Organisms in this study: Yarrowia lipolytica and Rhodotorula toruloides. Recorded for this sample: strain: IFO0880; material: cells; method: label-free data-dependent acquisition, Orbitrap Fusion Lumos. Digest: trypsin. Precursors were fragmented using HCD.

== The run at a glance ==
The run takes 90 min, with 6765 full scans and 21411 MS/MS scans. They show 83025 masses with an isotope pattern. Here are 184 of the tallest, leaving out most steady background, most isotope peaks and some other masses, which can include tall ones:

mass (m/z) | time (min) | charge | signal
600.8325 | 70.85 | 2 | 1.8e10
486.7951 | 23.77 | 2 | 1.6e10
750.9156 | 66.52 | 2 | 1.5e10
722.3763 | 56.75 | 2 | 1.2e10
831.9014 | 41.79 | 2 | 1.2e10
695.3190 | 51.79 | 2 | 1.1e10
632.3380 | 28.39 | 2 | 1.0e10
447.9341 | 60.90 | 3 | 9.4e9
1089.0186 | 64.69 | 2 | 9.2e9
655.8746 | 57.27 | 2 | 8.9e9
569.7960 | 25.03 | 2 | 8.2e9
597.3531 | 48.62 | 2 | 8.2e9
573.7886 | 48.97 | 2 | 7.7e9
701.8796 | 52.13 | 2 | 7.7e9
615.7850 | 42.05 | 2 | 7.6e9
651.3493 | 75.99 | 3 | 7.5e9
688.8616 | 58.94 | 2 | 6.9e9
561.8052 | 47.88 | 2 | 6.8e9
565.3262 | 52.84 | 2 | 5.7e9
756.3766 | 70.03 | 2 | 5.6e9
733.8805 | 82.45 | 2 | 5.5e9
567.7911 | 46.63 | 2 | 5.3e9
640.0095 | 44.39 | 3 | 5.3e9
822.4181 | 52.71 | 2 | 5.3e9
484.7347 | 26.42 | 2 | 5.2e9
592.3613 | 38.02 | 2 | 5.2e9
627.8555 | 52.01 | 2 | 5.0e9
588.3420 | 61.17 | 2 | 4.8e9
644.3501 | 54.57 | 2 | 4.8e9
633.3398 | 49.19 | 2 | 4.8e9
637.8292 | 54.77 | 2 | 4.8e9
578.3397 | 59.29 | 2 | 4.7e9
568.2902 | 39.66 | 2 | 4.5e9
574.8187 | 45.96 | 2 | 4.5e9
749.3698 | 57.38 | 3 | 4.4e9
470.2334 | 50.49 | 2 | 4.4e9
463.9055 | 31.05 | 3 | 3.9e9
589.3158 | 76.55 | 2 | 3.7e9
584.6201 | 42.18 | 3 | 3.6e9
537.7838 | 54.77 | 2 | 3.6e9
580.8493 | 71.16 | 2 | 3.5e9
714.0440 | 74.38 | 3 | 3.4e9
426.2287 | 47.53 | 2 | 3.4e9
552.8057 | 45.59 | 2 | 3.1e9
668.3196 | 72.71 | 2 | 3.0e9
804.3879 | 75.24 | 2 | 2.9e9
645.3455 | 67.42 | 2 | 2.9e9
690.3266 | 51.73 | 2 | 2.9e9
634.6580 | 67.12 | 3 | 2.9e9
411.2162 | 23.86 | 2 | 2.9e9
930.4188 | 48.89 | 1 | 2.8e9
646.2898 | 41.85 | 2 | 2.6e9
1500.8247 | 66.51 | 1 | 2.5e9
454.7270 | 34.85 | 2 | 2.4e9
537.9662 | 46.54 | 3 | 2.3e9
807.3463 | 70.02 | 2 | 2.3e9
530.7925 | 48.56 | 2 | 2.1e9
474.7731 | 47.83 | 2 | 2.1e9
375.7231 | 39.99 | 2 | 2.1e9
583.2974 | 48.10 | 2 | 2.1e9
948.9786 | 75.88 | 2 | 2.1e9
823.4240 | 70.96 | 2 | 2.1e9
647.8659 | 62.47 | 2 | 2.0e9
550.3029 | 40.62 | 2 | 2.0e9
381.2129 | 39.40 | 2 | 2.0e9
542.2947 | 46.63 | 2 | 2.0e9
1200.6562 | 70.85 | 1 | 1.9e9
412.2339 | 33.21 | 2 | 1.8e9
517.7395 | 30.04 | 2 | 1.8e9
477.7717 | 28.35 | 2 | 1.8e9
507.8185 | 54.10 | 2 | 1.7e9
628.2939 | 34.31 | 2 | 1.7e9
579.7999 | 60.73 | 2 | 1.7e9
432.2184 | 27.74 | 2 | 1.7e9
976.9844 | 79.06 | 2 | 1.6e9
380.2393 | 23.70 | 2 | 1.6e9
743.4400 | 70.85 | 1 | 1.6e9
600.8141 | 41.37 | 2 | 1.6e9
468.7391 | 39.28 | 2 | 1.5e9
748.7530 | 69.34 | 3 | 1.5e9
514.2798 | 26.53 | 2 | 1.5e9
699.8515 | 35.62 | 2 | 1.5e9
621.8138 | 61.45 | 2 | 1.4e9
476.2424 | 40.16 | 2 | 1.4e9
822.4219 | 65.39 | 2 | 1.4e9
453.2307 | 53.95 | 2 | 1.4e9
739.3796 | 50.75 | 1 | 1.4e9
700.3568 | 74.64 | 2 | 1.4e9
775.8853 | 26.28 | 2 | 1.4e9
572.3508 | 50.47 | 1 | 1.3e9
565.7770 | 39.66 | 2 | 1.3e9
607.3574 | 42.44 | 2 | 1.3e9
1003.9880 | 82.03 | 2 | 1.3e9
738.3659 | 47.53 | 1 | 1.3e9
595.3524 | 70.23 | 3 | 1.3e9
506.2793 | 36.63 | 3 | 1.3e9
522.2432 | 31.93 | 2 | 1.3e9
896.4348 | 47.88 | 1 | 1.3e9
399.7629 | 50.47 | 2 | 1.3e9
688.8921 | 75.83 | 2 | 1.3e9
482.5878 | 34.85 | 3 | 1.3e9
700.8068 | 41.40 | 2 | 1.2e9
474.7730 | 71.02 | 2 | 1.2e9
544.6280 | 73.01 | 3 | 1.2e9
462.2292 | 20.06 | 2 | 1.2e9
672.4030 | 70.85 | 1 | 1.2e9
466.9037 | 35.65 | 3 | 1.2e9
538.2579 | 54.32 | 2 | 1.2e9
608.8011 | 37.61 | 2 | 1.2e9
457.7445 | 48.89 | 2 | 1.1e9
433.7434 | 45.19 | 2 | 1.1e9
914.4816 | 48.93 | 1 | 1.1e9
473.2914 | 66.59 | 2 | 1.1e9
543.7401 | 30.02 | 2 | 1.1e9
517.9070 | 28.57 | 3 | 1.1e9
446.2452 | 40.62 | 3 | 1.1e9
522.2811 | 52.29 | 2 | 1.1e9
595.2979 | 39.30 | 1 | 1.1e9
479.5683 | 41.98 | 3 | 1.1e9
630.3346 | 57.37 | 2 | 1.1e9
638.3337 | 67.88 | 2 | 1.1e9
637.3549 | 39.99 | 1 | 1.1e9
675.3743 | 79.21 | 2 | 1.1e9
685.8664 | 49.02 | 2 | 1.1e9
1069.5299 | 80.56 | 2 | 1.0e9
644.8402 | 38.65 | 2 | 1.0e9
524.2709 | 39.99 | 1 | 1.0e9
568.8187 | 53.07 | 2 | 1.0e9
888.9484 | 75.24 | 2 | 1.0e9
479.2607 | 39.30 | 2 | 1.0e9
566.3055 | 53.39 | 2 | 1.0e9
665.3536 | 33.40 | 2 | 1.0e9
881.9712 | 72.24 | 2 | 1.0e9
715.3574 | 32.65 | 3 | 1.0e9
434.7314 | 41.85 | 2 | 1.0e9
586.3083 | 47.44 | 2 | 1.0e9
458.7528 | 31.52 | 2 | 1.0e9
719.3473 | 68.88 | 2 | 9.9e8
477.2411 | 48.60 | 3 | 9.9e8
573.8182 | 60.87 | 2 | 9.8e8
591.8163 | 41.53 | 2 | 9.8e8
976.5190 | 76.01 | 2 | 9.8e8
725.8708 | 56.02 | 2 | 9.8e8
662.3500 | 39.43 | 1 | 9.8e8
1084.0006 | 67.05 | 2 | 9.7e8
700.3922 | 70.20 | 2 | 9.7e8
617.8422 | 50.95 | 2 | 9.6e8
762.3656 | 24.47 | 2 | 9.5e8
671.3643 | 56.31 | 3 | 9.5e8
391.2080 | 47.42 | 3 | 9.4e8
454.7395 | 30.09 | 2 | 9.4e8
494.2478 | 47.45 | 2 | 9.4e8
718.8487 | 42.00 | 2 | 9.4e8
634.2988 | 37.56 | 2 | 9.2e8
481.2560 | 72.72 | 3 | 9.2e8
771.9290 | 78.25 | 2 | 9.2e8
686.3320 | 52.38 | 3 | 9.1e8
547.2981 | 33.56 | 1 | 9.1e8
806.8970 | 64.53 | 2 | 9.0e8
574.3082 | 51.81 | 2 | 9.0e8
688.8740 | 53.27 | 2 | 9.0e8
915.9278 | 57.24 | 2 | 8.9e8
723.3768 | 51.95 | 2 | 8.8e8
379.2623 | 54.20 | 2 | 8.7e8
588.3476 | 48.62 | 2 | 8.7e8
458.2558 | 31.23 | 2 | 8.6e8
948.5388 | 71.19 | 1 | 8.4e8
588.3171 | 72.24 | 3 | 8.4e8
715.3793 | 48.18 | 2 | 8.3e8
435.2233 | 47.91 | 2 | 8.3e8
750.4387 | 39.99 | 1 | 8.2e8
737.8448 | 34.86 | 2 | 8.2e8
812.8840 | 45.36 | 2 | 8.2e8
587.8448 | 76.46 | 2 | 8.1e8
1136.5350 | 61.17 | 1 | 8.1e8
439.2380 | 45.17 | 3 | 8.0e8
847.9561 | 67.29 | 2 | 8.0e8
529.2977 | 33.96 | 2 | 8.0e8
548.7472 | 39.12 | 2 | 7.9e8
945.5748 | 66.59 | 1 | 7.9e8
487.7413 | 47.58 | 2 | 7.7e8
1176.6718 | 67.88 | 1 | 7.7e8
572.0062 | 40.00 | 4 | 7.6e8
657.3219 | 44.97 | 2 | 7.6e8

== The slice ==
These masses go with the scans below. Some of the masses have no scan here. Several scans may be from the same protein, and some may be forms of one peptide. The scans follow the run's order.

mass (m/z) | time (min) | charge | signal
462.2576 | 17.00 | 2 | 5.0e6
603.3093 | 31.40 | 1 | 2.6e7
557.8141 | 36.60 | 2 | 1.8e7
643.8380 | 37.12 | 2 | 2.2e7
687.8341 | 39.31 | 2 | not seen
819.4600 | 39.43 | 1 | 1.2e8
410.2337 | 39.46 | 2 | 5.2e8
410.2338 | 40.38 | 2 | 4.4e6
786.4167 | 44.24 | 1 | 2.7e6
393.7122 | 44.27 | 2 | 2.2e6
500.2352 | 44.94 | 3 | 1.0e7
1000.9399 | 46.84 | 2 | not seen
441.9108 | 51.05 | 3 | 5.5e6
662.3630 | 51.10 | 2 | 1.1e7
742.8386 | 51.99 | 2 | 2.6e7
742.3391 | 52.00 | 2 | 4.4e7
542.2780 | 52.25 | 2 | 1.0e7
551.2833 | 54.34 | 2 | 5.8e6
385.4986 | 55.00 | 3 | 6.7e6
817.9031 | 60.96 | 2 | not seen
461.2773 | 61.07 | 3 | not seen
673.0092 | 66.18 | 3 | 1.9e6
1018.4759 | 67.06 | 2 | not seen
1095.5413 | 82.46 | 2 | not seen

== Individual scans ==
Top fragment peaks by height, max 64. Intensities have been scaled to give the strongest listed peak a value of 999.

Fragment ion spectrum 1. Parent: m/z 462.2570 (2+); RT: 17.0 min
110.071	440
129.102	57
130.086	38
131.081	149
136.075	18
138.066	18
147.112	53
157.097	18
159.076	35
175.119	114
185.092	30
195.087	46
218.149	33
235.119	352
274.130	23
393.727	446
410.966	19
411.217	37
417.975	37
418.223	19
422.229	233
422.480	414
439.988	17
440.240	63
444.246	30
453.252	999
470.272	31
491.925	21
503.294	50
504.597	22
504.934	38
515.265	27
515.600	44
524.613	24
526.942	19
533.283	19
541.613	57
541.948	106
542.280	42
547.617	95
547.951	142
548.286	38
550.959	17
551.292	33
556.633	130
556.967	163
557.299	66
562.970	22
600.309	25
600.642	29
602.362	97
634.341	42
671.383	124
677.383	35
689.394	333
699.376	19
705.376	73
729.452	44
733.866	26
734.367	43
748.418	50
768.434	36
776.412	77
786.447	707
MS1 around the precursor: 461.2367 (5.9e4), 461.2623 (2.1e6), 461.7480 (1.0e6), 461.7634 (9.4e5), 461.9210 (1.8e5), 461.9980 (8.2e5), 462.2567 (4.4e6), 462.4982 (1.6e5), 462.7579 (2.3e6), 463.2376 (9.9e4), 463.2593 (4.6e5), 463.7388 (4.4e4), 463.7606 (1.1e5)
Shortlist:
1) HPSVQVTR: favoured
Peaks accounted for: 175.12 y1 +R; 503.29 y4 +QVT; 602.36 y5 +V; 689.39 y6 +S; 786.45 y7 +P; 393.73 y7(2+); 235.12 b2 +HP; 671.38 y6-H2O; 768.43 y7-H2O; 453.25 p-H2O(2+); 157.10 int. PS-CO; 185.09 int. PS; 110.07 immonium H

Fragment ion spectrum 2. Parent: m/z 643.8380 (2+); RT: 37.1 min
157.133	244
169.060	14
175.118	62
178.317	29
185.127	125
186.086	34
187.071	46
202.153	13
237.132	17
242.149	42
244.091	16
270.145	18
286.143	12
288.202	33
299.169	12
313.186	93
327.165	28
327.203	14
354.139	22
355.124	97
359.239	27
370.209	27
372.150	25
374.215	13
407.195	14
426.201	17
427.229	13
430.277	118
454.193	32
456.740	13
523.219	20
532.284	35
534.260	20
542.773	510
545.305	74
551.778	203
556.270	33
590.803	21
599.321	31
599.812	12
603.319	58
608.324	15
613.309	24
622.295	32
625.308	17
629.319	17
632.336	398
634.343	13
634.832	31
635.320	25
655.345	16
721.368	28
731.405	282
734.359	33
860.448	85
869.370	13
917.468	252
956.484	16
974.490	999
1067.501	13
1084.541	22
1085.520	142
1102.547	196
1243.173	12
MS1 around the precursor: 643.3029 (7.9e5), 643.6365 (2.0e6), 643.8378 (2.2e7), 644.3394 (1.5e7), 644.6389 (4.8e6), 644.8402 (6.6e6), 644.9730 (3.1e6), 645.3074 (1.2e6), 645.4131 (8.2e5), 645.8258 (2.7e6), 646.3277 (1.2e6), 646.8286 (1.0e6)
Shortlist:
1) ALQGGEVSDAAIR: secure
Peaks accounted for: 175.12 y1 +R; 288.20 y2 +I; 359.24 y3 +A; 430.28 y4 +A; 545.31 y5 +D; 632.34 y6 +S; 731.41 y7 +V; 860.45 y8 +E; 917.47 y9 +G; 974.49 y10 +G; 1102.55 y11 +Q; 551.78 y11(2+); 608.32 y12(2+) +L; 185.13 b2 +AL; 313.19 b3 +Q; 370.21 b4 +G; 427.23 b5 +G; 556.27 b6 +E; 655.35 b7 +V; 956.48 y10-H2O; 1084.54 y11-H2O; 1085.52 y11-NH3; 542.77 y11-H2O(2+); 599.32 y12-H2O(2+); 599.81 y12-NH3(2+); 157.13 a2; 634.83 p-H2O(2+); 635.32 p-NH3(2+); 169.06 int. GE-H2O; 186.09 int. QG; 187.07 int. GE; 242.15 int. LQ; 244.09 int. GGE; 299.17 int. LQG; 372.15 int. QGGE

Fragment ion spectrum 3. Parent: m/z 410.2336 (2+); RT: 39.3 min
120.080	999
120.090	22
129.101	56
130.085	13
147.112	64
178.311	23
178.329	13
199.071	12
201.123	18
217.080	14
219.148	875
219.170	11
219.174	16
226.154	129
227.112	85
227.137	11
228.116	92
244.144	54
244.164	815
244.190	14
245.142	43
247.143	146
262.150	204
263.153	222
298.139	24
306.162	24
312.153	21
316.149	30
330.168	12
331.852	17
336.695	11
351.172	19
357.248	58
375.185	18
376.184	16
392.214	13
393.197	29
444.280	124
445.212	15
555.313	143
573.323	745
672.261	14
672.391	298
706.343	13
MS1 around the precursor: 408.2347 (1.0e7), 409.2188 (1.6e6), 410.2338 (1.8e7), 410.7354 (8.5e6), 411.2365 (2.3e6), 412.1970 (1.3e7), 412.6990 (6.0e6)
Shortlist:
1) FVESLPK: secure
Peaks accounted for: 147.11 y1 +K; 244.16 y2 +P; 357.25 y3 +L; 444.28 y4 +S; 573.32 y5 +E; 672.39 y6 +V; 336.70 y6(2+); 247.14 b2 +FV; 376.18 b3 +E; 129.10 y1-H2O; 130.09 y1-NH3; 226.15 y2-H2O; 227.14 y2-NH3; 555.31 y5-H2O; 445.21 b4-H2O; 219.15 a2; 199.07 int. ES-H2O; 201.12 int. SL; 217.08 int. ES; 298.14 int. VES-H2O; 316.15 int. VES; 120.08 immonium F

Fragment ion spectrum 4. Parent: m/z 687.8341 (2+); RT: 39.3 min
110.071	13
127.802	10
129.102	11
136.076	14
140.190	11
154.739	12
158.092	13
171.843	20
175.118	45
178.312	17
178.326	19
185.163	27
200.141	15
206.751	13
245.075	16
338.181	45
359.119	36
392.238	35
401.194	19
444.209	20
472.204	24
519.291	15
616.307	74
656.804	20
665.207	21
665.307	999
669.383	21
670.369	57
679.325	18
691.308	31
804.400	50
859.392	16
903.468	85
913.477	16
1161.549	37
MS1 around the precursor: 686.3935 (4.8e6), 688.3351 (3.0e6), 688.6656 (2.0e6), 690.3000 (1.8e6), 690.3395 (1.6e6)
Shortlist:
1) DENIVITHDYR: probable
Peaks accounted for: 175.12 y1 +R; 338.18 y2 +Y; 691.31 y5 +THD; 804.40 y6 +I; 903.47 y7 +V; 245.08 b2 +DE; 359.12 b3 +N; 472.20 b4 +I; 158.09 y1-NH3; 444.21 a4; 679.33 p-NH3(2+); 110.07 immonium H; 136.08 immonium Y

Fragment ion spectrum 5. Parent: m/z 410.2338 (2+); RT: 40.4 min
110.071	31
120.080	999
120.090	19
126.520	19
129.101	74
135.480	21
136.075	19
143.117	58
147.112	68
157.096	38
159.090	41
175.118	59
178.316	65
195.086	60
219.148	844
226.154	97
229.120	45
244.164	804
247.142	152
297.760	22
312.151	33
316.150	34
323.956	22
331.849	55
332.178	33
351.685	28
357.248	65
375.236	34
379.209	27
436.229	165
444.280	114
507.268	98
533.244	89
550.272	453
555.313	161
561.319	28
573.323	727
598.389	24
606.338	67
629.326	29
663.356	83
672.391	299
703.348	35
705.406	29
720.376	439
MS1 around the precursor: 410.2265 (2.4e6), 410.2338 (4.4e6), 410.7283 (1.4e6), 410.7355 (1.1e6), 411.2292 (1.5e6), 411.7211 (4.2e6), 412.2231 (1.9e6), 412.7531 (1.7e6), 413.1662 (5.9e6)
Same precursor as scan 3. The peaks in common include scan 3's b2, y1, y2, y3, y4, y5 and y6.
Shortlist:
1) FVESLPK: secure
Peaks accounted for: 147.11 y1 +K; 244.16 y2 +P; 357.25 y3 +L; 444.28 y4 +S; 573.32 y5 +E; 672.39 y6 +V; 247.14 b2 +FV; 129.10 y1-H2O; 226.15 y2-H2O; 555.31 y5-H2O; 219.15 a2; 316.15 int. VES; 120.08 immonium F
Probable co-eluting peptide: VGINGFGR [z=2] - 157.10 b2; 175.12 y1; 379.21 y3; 436.23 y4; 550.27 y5; 663.36 y6; 720.38 y7

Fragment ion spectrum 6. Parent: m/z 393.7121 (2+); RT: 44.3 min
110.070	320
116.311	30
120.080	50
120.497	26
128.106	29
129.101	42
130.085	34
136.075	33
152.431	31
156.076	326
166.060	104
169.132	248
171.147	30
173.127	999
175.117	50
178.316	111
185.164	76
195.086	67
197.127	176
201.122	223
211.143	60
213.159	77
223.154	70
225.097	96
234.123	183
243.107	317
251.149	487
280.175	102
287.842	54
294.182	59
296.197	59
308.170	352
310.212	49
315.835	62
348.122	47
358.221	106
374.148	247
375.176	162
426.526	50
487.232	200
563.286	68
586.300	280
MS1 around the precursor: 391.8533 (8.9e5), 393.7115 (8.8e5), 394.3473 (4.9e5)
Shortlist:
1) SIVLMSH: secure
Peaks accounted for: 156.08 y1 +H; 243.11 y2 +S; 374.15 y3 +M; 487.23 y4 +L; 586.30 y5 +V; 201.12 b2 +SI; 225.10 y2-H2O; 173.13 a2; 185.16 int. IV-CO; 213.16 int. IV; 110.07 immonium H

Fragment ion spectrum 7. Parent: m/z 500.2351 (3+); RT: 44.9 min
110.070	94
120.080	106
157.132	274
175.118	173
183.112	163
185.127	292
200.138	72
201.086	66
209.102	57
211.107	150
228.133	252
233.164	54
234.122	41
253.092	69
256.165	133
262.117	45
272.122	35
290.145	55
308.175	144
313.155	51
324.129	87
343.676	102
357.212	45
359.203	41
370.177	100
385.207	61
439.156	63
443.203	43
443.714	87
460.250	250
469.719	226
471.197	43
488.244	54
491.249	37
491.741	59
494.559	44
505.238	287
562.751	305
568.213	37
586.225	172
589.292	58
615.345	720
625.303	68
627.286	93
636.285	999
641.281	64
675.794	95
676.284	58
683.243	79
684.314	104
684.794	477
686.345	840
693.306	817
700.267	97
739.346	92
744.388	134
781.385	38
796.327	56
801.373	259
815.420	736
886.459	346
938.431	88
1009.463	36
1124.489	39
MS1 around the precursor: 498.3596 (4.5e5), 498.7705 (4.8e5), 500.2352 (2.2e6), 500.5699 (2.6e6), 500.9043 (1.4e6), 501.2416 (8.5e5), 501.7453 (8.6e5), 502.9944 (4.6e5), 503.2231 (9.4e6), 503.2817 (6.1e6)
Shortlist:
1) LNFDAHDPEGIDR: secure
Peaks accounted for: 175.12 y1 +R; 290.15 y2 +D; 460.25 y4 +GI; 589.29 y5 +E; 686.35 y6 +P; 343.68 y6(2+); 801.37 y7 +D; 938.43 y8 +H; 469.72 y8(2+); 1009.46 y9 +A; 505.24 y9(2+); 1124.49 y10 +D; 562.75 y10(2+); 636.29 y11(2+) +F; 693.31 y12(2+) +N; 228.13 b2 +LN; 684.79 y12-NH3(2+); 211.11 b2-NH3; 796.33 b7-NH3; 200.14 a2; 494.56 p-NH3(3+); 209.10 int. AH; 234.12 int. NF-CO; 253.09 int. HD; 262.12 int. NF; 324.13 int. DAH; 439.16 int. DAHD; 471.20 int. FDAH; 110.07 immonium H; 120.08 immonium F

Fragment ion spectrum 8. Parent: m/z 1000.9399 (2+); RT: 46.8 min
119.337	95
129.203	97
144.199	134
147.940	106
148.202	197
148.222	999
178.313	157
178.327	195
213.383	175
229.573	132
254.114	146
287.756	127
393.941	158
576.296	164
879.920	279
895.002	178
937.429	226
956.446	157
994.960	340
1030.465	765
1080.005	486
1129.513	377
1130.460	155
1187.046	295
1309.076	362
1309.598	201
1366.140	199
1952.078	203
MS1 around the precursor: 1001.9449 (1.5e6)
Shortlist: no reliable match

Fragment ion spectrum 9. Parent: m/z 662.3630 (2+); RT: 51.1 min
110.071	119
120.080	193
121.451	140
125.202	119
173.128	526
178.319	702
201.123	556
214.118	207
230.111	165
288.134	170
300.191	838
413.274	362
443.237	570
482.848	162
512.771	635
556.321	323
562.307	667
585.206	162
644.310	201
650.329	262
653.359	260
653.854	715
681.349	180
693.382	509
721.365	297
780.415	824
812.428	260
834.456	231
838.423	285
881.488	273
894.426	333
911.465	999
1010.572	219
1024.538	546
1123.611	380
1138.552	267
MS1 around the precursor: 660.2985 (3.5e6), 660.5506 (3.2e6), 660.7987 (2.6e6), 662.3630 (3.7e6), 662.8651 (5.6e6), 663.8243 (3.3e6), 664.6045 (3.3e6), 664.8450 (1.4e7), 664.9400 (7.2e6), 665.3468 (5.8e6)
Against scan 6, this peptide measures about 537.30 Da heavier. The peaks in common include scan 6's b2. Shifted by that mass: scan 6's y1 to 693.38 (y6 here), y2 to 780.42 (y7 here), y3 to 911.47 (y8 here), y4 to 1024.54 (y9 here), y5 to 1123.61 (y10 here).
Shortlist:
1) SIVLMSHLGRPN: secure
Peaks accounted for: 230.11 y2 +PN; 443.24 y4 +GR; 556.32 y5 +L; 693.38 y6 +H; 780.42 y7 +S; 911.47 y8 +M; 1024.54 y9 +L; 512.77 y9(2+); 1123.61 y10 +V; 562.31 y10(2+); 201.12 b2 +SI; 300.19 b3 +V; 413.27 b4 +L; 881.49 b8; 894.43 y8-NH3; 173.13 a2; 653.36 p-H2O(2+); 653.85 p-NH3(2+); 110.07 immonium H

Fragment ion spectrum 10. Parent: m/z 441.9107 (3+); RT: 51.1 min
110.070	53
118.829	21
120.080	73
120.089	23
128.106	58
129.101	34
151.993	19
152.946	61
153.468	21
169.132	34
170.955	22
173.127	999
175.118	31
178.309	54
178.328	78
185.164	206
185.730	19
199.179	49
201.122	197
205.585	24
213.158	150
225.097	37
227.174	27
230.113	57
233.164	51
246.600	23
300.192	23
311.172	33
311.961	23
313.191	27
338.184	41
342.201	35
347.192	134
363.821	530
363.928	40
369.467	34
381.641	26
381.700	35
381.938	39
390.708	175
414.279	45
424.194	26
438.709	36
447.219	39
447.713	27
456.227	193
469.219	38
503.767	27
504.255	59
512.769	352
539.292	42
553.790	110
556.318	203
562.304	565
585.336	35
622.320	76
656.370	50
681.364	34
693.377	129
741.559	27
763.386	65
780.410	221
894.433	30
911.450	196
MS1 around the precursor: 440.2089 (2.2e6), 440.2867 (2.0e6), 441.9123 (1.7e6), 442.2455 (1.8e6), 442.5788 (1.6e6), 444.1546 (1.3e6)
The same neutral mass as scan 9, at another charge and at about the same time. The peaks in common include that scan's b3, y2, y5, y6, y7, y8, y9(2+) and y10(2+).
Shortlist:
1) SIVLMSHLGRPN: secure
Peaks accounted for: 230.11 y2 +PN; 556.32 y5 +LGR; 693.38 y6 +H; 347.19 y6(2+); 780.41 y7 +S; 390.71 y7(2+); 911.45 y8 +M; 456.23 y8(2+); 512.77 y9(2+) +L; 562.30 y10(2+) +V; 201.12 b2 +SI; 300.19 b3 +V; 539.29 y5-NH3; 763.39 y7-NH3; 381.70 y7-H2O(2+); 447.22 y8-H2O(2+); 447.71 y8-NH3(2+); 503.77 y9-H2O(2+); 504.26 y9-NH3(2+); 553.79 y10-NH3(2+); 173.13 a2; 185.16 int. IV-CO; 213.16 int. IV; 225.10 int. SH; 469.22 int. LMSH; 110.07 immonium H

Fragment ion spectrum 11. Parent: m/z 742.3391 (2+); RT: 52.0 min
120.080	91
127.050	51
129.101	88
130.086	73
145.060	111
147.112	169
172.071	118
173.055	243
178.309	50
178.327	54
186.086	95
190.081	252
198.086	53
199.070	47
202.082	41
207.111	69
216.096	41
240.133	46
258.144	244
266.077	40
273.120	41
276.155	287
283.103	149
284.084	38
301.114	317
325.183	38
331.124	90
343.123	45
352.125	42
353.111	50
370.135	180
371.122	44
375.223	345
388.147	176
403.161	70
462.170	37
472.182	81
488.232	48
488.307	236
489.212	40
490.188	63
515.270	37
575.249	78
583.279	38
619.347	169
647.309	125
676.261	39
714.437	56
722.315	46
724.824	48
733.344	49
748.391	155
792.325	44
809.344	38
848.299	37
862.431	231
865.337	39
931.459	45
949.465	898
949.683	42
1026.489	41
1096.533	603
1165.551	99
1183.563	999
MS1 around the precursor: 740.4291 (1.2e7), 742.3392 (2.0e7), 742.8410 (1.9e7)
Shortlist:
1) DGQSFSNEMLVEK: secure
Peaks accounted for: 147.11 y1 +K; 276.16 y2 +E; 375.22 y3 +V; 488.31 y4 +L; 619.35 y5 +M; 748.39 y6 +E; 862.43 y7 +N; 949.47 y8 +S; 1096.53 y9 +F; 1183.56 y10 +S; 173.06 b2 +DG; 301.11 b3 +Q; 388.15 b4 +S; 865.34 b8; 129.10 y1-H2O; 130.09 y1-NH3; 258.14 y2-H2O; 931.46 y8-H2O; 1165.55 y10-H2O; 583.28 y10-H2O(2+); 647.31 y11-H2O(2+); 283.10 b3-H2O; 284.08 b3-NH3; 370.14 b4-H2O; 371.12 b4-NH3; 848.30 b8-NH3; 145.06 a2; 273.12 a3; 186.09 int. GQ; 198.09 int. QS-H2O; 202.08 int. SN; 216.10 int. QS; 331.12 int. SNE; 120.08 immonium F

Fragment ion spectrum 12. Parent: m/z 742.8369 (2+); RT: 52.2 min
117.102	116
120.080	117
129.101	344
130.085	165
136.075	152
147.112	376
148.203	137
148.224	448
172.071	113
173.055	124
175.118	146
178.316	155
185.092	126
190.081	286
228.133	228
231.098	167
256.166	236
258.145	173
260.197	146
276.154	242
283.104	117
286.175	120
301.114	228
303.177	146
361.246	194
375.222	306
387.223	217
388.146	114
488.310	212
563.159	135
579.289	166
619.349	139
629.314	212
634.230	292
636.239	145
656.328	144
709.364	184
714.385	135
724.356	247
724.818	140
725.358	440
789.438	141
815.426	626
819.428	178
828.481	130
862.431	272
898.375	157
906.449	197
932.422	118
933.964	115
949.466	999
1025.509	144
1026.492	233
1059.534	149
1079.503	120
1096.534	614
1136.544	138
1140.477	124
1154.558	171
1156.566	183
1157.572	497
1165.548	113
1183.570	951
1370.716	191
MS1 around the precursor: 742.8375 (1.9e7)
Shortlist:
1) DGQSFSNEMLVEK picked at isotope +1: probable
Peaks accounted for: 147.11 y1 +K; 276.15 y2 +E; 375.22 y3 +V; 488.31 y4 +L; 619.35 y5 +M; 862.43 y7 +NE; 949.47 y8 +S; 1096.53 y9 +F; 1183.57 y10 +S; 656.33 y11(2+) +Q; 173.06 b2 +DG; 301.11 b3 +Q; 388.15 b4 +S; 129.10 y1-H2O; 130.09 y1-NH3; 258.15 y2-H2O; 932.42 y8-NH3; 1079.50 y9-NH3; 1165.55 y10-H2O; 283.10 b3-H2O; 120.08 immonium F

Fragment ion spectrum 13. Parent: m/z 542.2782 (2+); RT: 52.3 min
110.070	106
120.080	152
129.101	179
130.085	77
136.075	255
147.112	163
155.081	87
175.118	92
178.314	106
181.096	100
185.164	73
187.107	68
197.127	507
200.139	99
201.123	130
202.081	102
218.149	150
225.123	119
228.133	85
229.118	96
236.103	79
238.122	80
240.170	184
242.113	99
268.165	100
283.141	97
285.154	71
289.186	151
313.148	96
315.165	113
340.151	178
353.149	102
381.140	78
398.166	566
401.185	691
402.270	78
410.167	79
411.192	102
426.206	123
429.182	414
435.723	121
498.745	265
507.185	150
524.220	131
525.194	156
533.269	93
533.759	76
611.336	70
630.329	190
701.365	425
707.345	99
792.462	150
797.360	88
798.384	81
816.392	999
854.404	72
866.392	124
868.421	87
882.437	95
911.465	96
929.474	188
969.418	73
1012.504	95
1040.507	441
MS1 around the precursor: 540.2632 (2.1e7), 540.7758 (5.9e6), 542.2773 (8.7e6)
Shortlist:
1) AT(-h2o)LDAC(nem)IAAK: probable
Peaks accounted for: 147.11 y1 +K; 218.15 y2 +A; 289.19 y3 +A; 402.27 y4 +I; 630.33 y5 +C(nem); 701.37 y6 +A; 816.39 y7 +D; 929.47 y8 +L; 1012.50 y9 +T(-h2o); 155.08 b2 +AT(-h2o); 268.17 b3 +L; 866.39 b8; 129.10 y1-H2O; 130.09 y1-NH3; 200.14 y2-H2O; 201.12 y2-NH3; 798.38 y7-H2O; 911.47 y8-H2O; 240.17 a3; 533.27 p-H2O(2+); 533.76 p-NH3(2+)

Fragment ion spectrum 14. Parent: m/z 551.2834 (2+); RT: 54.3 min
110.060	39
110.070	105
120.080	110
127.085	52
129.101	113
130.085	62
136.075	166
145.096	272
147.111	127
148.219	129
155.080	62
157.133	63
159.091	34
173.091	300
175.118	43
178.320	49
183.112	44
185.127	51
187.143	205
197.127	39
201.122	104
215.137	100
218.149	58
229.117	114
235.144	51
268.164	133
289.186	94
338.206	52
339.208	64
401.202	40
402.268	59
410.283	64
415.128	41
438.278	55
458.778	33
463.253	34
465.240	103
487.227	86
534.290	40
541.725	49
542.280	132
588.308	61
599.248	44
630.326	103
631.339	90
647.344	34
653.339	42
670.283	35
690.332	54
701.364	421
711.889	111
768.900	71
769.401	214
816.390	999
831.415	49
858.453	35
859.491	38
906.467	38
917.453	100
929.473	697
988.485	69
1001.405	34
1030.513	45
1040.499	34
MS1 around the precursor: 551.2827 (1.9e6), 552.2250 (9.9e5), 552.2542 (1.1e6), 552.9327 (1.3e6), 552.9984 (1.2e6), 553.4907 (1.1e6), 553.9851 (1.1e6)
Against scan 13, the neutral mass is about 18.01 Da heavier. Recurring here: scan 13's y1, y2, y3, y4, y5, y6, y7 and y8. Shifted by that mass: scan 13's b2 to 173.09, y9 to 1030.51.
Shortlist:
1) ATLDAC(nem)IAAK: secure
Peaks accounted for: 147.11 y1 +K; 218.15 y2 +A; 289.19 y3 +A; 402.27 y4 +I; 630.33 y5 +C(nem); 701.36 y6 +A; 816.39 y7 +D; 929.47 y8 +L; 465.24 y8(2+); 1030.51 y9 +T; 173.09 b2 +AT; 401.20 b4 +LD; 129.10 y1-H2O; 130.09 y1-NH3; 201.12 y2-NH3; 155.08 b2-H2O; 268.16 b3-H2O; 145.10 a2; 542.28 p-H2O(2+); 157.13 int. IA-CO; 185.13 int. IA; 187.14 int. TL-CO; 197.13 int. TL-H2O; 215.14 int. TL; 229.12 int. LD; 415.13 int. DAC(nem)

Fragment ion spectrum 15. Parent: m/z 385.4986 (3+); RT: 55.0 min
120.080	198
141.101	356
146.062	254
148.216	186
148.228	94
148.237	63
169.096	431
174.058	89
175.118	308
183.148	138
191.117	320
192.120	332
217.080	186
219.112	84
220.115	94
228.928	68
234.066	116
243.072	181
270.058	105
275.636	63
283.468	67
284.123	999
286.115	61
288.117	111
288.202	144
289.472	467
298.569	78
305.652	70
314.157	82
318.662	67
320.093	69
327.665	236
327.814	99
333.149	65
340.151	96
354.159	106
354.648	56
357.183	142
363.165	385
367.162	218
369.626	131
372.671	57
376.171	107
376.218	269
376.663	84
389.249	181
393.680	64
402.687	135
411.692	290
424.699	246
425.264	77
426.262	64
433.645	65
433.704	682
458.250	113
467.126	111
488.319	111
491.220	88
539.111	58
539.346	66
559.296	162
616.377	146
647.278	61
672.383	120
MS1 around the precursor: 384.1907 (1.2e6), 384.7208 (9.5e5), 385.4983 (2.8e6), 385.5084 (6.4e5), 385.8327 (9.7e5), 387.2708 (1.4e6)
Shortlist: none found

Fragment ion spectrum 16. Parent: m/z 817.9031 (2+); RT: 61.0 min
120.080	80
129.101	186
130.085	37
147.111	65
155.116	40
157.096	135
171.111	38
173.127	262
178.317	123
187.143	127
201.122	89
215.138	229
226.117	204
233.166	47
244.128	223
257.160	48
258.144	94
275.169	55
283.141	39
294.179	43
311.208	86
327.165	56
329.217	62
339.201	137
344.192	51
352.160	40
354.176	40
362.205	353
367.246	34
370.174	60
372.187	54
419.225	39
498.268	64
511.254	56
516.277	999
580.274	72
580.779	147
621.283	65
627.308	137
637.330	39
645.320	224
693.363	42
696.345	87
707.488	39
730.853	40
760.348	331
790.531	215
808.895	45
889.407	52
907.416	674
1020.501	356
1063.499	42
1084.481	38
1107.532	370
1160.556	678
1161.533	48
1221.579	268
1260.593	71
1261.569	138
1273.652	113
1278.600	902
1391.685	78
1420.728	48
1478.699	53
Shortlist:
1) GVSIGNSLFDEPGSQK: secure
Peaks accounted for: 147.11 y1 +K; 275.17 y2 +Q; 362.21 y3 +S; 419.23 y4 +G; 516.28 y5 +P; 645.32 y6 +E; 760.35 y7 +D; 907.42 y8 +F; 1020.50 y9 +L; 1107.53 y10 +S; 1221.58 y11 +N; 1278.60 y12 +G; 1391.69 y13 +I; 696.35 y13(2+); 1478.70 y14 +S; 157.10 b2 +GV; 244.13 b3 +S; 130.09 y1-NH3; 257.16 y2-H2O; 258.14 y2-NH3; 344.19 y3-H2O; 498.27 y5-H2O; 627.31 y6-H2O; 889.41 y8-H2O; 1260.59 y12-H2O; 1261.57 y12-NH3; 730.85 y14-H2O(2+); 226.12 b3-H2O; 339.20 b4-H2O; 511.25 b6-NH3; 129.10 a2; 808.90 p-H2O(2+); 171.11 int. IG; 173.13 int. SI-CO; 201.12 int. SI; 370.17 int. PGSQ; 372.19 int. SIGN; 120.08 immonium F

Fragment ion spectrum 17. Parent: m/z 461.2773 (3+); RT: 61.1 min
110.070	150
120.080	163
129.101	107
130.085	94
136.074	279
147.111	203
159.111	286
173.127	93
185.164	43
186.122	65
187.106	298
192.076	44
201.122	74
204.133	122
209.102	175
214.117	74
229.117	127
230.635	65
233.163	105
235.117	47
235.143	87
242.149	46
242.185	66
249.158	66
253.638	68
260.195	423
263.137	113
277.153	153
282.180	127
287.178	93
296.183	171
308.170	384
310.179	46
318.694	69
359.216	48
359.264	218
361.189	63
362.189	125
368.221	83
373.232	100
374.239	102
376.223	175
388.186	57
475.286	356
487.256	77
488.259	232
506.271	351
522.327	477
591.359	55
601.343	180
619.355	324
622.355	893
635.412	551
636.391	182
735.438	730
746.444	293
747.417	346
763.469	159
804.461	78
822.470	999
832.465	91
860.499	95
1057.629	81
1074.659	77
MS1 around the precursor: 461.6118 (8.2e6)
Shortlist:
1) VAHPTLQLYVLK: secure
Peaks accounted for: 147.11 y1 +K; 260.20 y2 +L; 359.26 y3 +V; 522.33 y4 +Y; 635.41 y5 +L; 763.47 y6 +Q; 1074.66 y9 +PTL; 308.17 b3 +VAH; 506.27 b5 +PT; 253.64 b5(2+); 619.36 b6 +L; 310.18 b6(2+); 747.42 b7 +Q; 860.50 b8 +L; 129.10 y1-H2O; 130.09 y1-NH3; 242.19 y2-H2O; 746.44 y6-NH3; 1057.63 y9-NH3; 488.26 b5-H2O; 601.34 b6-H2O; 591.36 a6; 209.10 int. AH; 235.12 int. HP; 235.14 int. YV-CO; 242.15 int. LQ; 249.16 int. LY-CO; 263.14 int. YV; 277.15 int. LY; 376.22 int. LYV; 110.07 immonium H; 136.07 immonium Y

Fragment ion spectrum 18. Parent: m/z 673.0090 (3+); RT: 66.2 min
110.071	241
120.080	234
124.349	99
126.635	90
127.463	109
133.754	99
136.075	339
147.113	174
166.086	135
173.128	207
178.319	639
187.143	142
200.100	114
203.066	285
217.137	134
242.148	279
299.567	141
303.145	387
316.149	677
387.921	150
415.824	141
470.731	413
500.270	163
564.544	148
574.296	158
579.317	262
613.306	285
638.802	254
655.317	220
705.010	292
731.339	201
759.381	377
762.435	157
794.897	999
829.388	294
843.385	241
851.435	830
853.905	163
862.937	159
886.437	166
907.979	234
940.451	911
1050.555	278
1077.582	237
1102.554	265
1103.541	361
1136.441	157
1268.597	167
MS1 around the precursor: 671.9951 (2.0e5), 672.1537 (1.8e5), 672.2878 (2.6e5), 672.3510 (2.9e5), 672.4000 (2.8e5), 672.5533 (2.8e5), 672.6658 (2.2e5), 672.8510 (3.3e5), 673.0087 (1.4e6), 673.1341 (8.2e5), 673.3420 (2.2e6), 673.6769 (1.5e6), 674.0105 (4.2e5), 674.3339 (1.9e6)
Shortlist:
1) SDLLALQHQAPTEPNVHF: secure
Peaks accounted for: 166.09 y1 +F; 303.15 y2 +H; 613.31 y5 +PNV; 843.39 y7 +TE; 940.45 y8 +P; 470.73 y8(2+); 638.80 y11(2+) +HQA; 759.38 y13(2+) +LQ; 794.90 y14(2+) +A; 851.44 y15(2+) +L; 907.98 y16(2+) +L; 203.07 b2 +SD; 316.15 b3 +L; 500.27 b5 +LA; 1077.58 b10; 242.15 int. LQ; 110.07 immonium H; 120.08 immonium F

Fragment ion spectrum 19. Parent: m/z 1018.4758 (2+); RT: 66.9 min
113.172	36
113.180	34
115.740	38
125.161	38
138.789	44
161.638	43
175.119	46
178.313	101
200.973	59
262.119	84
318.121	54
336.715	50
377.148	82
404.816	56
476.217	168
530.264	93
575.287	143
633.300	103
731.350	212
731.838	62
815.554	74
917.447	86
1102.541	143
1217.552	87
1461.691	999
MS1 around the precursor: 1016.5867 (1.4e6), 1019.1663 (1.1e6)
Shortlist:
1) VDFNVPFDGQGNITN(deam)NQR: outside chance
2) VDFNVPFDGQGNITNNQ(deam)R: outside chance
3) VDFNVPFDGQGNITNN(deam)QR: outside chance
The doubt is over which residue is modified.
Peaks accounted for under the best match: 175.12 y1 +R; 633.30 y5; 917.45 y8 +GNI; 1102.54 y10 +GQ; 1217.55 y11 +D; 1461.69 y13 +PF; 731.35 y13(2+); 476.22 b4; 575.29 b5 +V; 262.12 int. FN; 377.15 int. DFN

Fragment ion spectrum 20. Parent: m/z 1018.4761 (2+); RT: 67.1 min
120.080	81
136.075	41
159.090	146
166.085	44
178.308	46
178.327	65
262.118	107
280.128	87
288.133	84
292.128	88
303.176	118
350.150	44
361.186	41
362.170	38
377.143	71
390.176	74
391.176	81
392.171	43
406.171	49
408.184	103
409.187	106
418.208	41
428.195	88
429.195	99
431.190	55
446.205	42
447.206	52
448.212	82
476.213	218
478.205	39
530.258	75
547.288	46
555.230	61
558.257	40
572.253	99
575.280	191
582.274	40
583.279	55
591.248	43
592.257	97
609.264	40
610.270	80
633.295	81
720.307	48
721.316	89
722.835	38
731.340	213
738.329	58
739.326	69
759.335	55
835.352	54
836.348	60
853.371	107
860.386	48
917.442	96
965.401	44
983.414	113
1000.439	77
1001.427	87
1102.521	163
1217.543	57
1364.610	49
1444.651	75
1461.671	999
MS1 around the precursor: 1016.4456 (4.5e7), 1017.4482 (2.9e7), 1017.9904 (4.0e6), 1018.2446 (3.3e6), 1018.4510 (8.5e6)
Shortlist:
1) VDFNVPFDGQGNITNN(deam)QR: probable
2) VDFNVPFDGQGNITN(deam)NQR: outside chance
The doubt is over which residue is modified.
Peaks accounted for under the best match: 303.18 y2 +QR; 418.21 y3 +N(deam); 633.30 y5 +TN; 917.44 y8 +GNI; 1102.52 y10 +GQ; 1217.54 y11 +D; 1364.61 y12 +F; 1461.67 y13 +P; 731.34 y13(2+); 362.17 b3 +VDF; 476.21 b4 +N; 575.28 b5 +V; 1444.65 y13-NH3; 558.26 b5-NH3; 547.29 a5; 262.12 int. FN; 361.19 int. FNV; 377.14 int. DFN; 120.08 immonium F

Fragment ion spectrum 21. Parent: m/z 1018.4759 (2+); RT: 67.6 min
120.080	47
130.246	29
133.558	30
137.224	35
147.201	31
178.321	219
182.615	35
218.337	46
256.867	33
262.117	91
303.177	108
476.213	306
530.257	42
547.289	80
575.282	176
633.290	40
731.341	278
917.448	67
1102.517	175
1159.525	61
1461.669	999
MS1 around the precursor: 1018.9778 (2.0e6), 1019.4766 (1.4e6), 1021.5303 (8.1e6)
The same precursor as scan 20. Recurring here: scan 20's b4, b5, y2, y5, y8, y10, y13 and y13(2+).
Shortlist:
1) VDFNVPFDGQGNITNN(deam)QR: favoured
2) VDFNVPFDGQGNITN(deam)NQR: outside chance
The doubt is over which residue is modified.
Peaks accounted for under the best match: 303.18 y2 +QR; 633.29 y5 +TNN(deam); 917.45 y8 +GNI; 1102.52 y10 +GQ; 1461.67 y13 +PFD; 731.34 y13(2+); 476.21 b4; 575.28 b5 +V; 547.29 a5; 262.12 int. FN; 120.08 immonium F

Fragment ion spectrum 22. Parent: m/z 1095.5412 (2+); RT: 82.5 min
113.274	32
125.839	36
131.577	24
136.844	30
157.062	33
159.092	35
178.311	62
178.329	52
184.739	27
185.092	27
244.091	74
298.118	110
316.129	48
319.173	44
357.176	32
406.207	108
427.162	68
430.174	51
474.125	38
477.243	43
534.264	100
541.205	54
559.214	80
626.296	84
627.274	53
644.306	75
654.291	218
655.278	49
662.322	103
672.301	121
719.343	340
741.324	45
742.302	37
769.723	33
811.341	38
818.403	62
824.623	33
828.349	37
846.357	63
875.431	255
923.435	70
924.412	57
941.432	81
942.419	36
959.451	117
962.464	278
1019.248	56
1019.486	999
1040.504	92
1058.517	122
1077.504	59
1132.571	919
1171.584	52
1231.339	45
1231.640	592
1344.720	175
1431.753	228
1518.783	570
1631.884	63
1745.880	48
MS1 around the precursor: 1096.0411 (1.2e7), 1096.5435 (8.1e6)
Shortlist:
1) EWENISSLVLGSGVGGAGASSGR: secure
Peaks accounted for: 319.17 y3 +SGR; 406.21 y4 +S; 477.24 y5 +A; 534.26 y6 +G; 662.32 y8 +GA; 719.34 y9 +G; 818.40 y10 +V; 875.43 y11 +G; 962.46 y12 +S; 1019.49 y13 +G; 1132.57 y14 +L; 1231.64 y15 +V; 1344.72 y16 +L; 1431.75 y17 +S; 1518.78 y18 +S; 1631.88 y19 +I; 316.13 b2 +EW; 559.21 b4 +EN; 672.30 b5 +I; 846.36 b7 +SS; 959.45 b8 +L; 1058.52 b9 +V; 644.31 y8-H2O; 298.12 b2-H2O; 427.16 b3-H2O; 541.21 b4-H2O; 654.29 b5-H2O; 655.28 b5-NH3; 741.32 b6-H2O; 742.30 b6-NH3; 828.35 b7-H2O; 941.43 b8-H2O; 942.42 b8-NH3; 1040.50 b9-H2O; 244.09 int. EN; 357.18 int. ENI; 430.17 int. WEN; 159.09 immonium W

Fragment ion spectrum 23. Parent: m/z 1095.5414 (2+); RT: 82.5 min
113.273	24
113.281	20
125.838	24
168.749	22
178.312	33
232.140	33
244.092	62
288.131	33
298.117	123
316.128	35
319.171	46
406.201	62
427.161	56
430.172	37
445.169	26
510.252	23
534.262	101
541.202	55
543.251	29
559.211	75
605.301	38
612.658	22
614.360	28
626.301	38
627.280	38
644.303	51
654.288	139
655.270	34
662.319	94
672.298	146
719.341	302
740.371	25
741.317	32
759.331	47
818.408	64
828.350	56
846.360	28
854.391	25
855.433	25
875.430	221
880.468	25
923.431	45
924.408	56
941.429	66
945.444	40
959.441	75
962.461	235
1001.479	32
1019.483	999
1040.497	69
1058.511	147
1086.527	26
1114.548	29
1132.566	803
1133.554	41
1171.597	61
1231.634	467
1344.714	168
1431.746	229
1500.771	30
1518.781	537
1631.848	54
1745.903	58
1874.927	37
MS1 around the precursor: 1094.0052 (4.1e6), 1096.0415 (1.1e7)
Same precursor as scan 22 and at about the same time. The peaks in common include that scan's y11, y12, y13, y14, y15, y16, y17 and y18.
Shortlist:
1) EWENISSLVLGSGVGGAGASSGR: secure
Peaks accounted for: 232.14 y2 +GR; 319.17 y3 +S; 406.20 y4 +S; 534.26 y6 +GA; 605.30 y7 +A; 662.32 y8 +G; 719.34 y9 +G; 818.41 y10 +V; 875.43 y11 +G; 962.46 y12 +S; 1019.48 y13 +G; 1132.57 y14 +L; 1231.63 y15 +V; 1344.71 y16 +L; 1431.75 y17 +S; 1518.78 y18 +S; 1745.90 y20 +NI; 316.13 b2 +EW; 445.17 b3 +E; 559.21 b4 +N; 672.30 b5 +I; 759.33 b6 +S; 846.36 b7 +S; 959.44 b8 +L; 1058.51 b9 +V; 1171.60 b10 +L; 644.30 y8-H2O; 945.44 y12-NH3; 1001.48 y13-H2O; 1114.55 y14-H2O; 1500.77 y18-H2O; 298.12 b2-H2O; 427.16 b3-H2O; 541.20 b4-H2O; 654.29 b5-H2O; 655.27 b5-NH3; 741.32 b6-H2O; 828.35 b7-H2O; 941.43 b8-H2O; 1040.50 b9-H2O; 288.13 a2; 1086.53 p-H2O(2+); 244.09 int. EN; 430.17 int. WEN; 543.25 int. WENI

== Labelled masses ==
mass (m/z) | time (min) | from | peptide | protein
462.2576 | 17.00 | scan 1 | HPSVQVTR (uncertain) | Pterin-binding domain-containing protein (A0A2T0ABI3), if the peptide is right
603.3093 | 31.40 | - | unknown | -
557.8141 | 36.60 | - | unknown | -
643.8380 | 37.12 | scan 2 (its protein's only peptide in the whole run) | ALQGGEVSDAAIR | Proteophosphoglycan ppg4 (A0A0K3C593) (rests on one peptide)
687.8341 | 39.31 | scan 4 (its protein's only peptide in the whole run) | DENIVITHDYR | RHTO0S11e03290g1_1 (A0A061B6Z1) (rests on one peptide)
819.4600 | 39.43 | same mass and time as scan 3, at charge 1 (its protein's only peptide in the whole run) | FVESLPK | RHTO0S05e02256g1_1 (A0A061AY90) (rests on one peptide)
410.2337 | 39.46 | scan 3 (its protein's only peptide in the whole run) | FVESLPK | RHTO0S05e02256g1_1 (A0A061AY90) (rests on one peptide)
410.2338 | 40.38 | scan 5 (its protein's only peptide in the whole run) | FVESLPK | RHTO0S05e02256g1_1 (A0A061AY90) (rests on one peptide)
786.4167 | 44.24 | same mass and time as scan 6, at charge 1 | SIVLMSH | Phosphoglycerate kinase (A0A061BI85)
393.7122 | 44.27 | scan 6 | SIVLMSH | Phosphoglycerate kinase (A0A061BI85)
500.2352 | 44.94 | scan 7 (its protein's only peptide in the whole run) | LNFDAHDPEGIDR | ABC1 family-domain containing protein (A0A0K3CP43) (rests on one peptide)
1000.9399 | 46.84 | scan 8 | unknown | -
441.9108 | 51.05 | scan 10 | SIVLMSHLGRPN | Phosphoglycerate kinase (A0A061BI85)
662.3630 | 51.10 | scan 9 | SIVLMSHLGRPN | Phosphoglycerate kinase (A0A061BI85)
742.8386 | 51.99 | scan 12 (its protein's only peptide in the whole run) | DGQSFSNEMLVEK picked at isotope +1 | BY PROTMAP: gi|472585715|gb|EMS23266.1| zinc finger, C2H2-type transcription factor [Rhodosporidium toruloides NP11] gi|647400597|emb|CDR46214.1| RHTO0S12e01662g1_1 [Rhodosporidium toruloides] (A0A0K3CU97) (rests on one peptide)
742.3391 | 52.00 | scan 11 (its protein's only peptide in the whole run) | DGQSFSNEMLVEK | BY PROTMAP: gi|472585715|gb|EMS23266.1| zinc finger, C2H2-type transcription factor [Rhodosporidium toruloides NP11] gi|647400597|emb|CDR46214.1| RHTO0S12e01662g1_1 [Rhodosporidium toruloides] (A0A0K3CU97) (rests on one peptide)
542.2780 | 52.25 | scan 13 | AT(-h2o)LDAC(nem)IAAK | Phosphoglycerate kinase (A0A061BI85)
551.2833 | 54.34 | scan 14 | ATLDAC(nem)IAAK | Phosphoglycerate kinase (A0A061BI85)
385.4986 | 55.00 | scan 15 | unknown | -
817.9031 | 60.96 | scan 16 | GVSIGNSLFDEPGSQK | Phosphoglycerate kinase (A0A061BI85)
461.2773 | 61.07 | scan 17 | VAHPTLQLYVLK | Uncharacterized protein (A0A0K3CL95)
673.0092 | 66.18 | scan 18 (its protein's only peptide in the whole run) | SDLLALQHQAPTEPNVHF | Putative 20S cyclosome subunit BimA/Nuc2/Cdc27 (A0A0K3CGU5) (rests on one peptide)
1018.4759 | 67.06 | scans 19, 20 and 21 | VDFNVPFDGQGNITNN(deam)QR (site uncertain) | Phosphoglycerate kinase (A0A061BI85)
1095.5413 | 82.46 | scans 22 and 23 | EWENISSLVLGSGVGGAGASSGR | Uncharacterized protein (A0A0K3CL95)

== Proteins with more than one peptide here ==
- Scans 6, 9, 10, 13, 14, 16, 19, 20 and 21: 5 peptides of Phosphoglycerate kinase (FGENESH: predicted gene_8.31, A0A061BI85). These scans cover residues 25-42, 60-71, 253-268 and 357-366 of its 421 residues.
- Scans 17, 22 and 23: 2 peptides of Uncharacterized protein (FGENESH: predicted gene_9.432, A0A0K3CL95). These scans cover residues 201-223 and 995-1006 of its 1384 residues.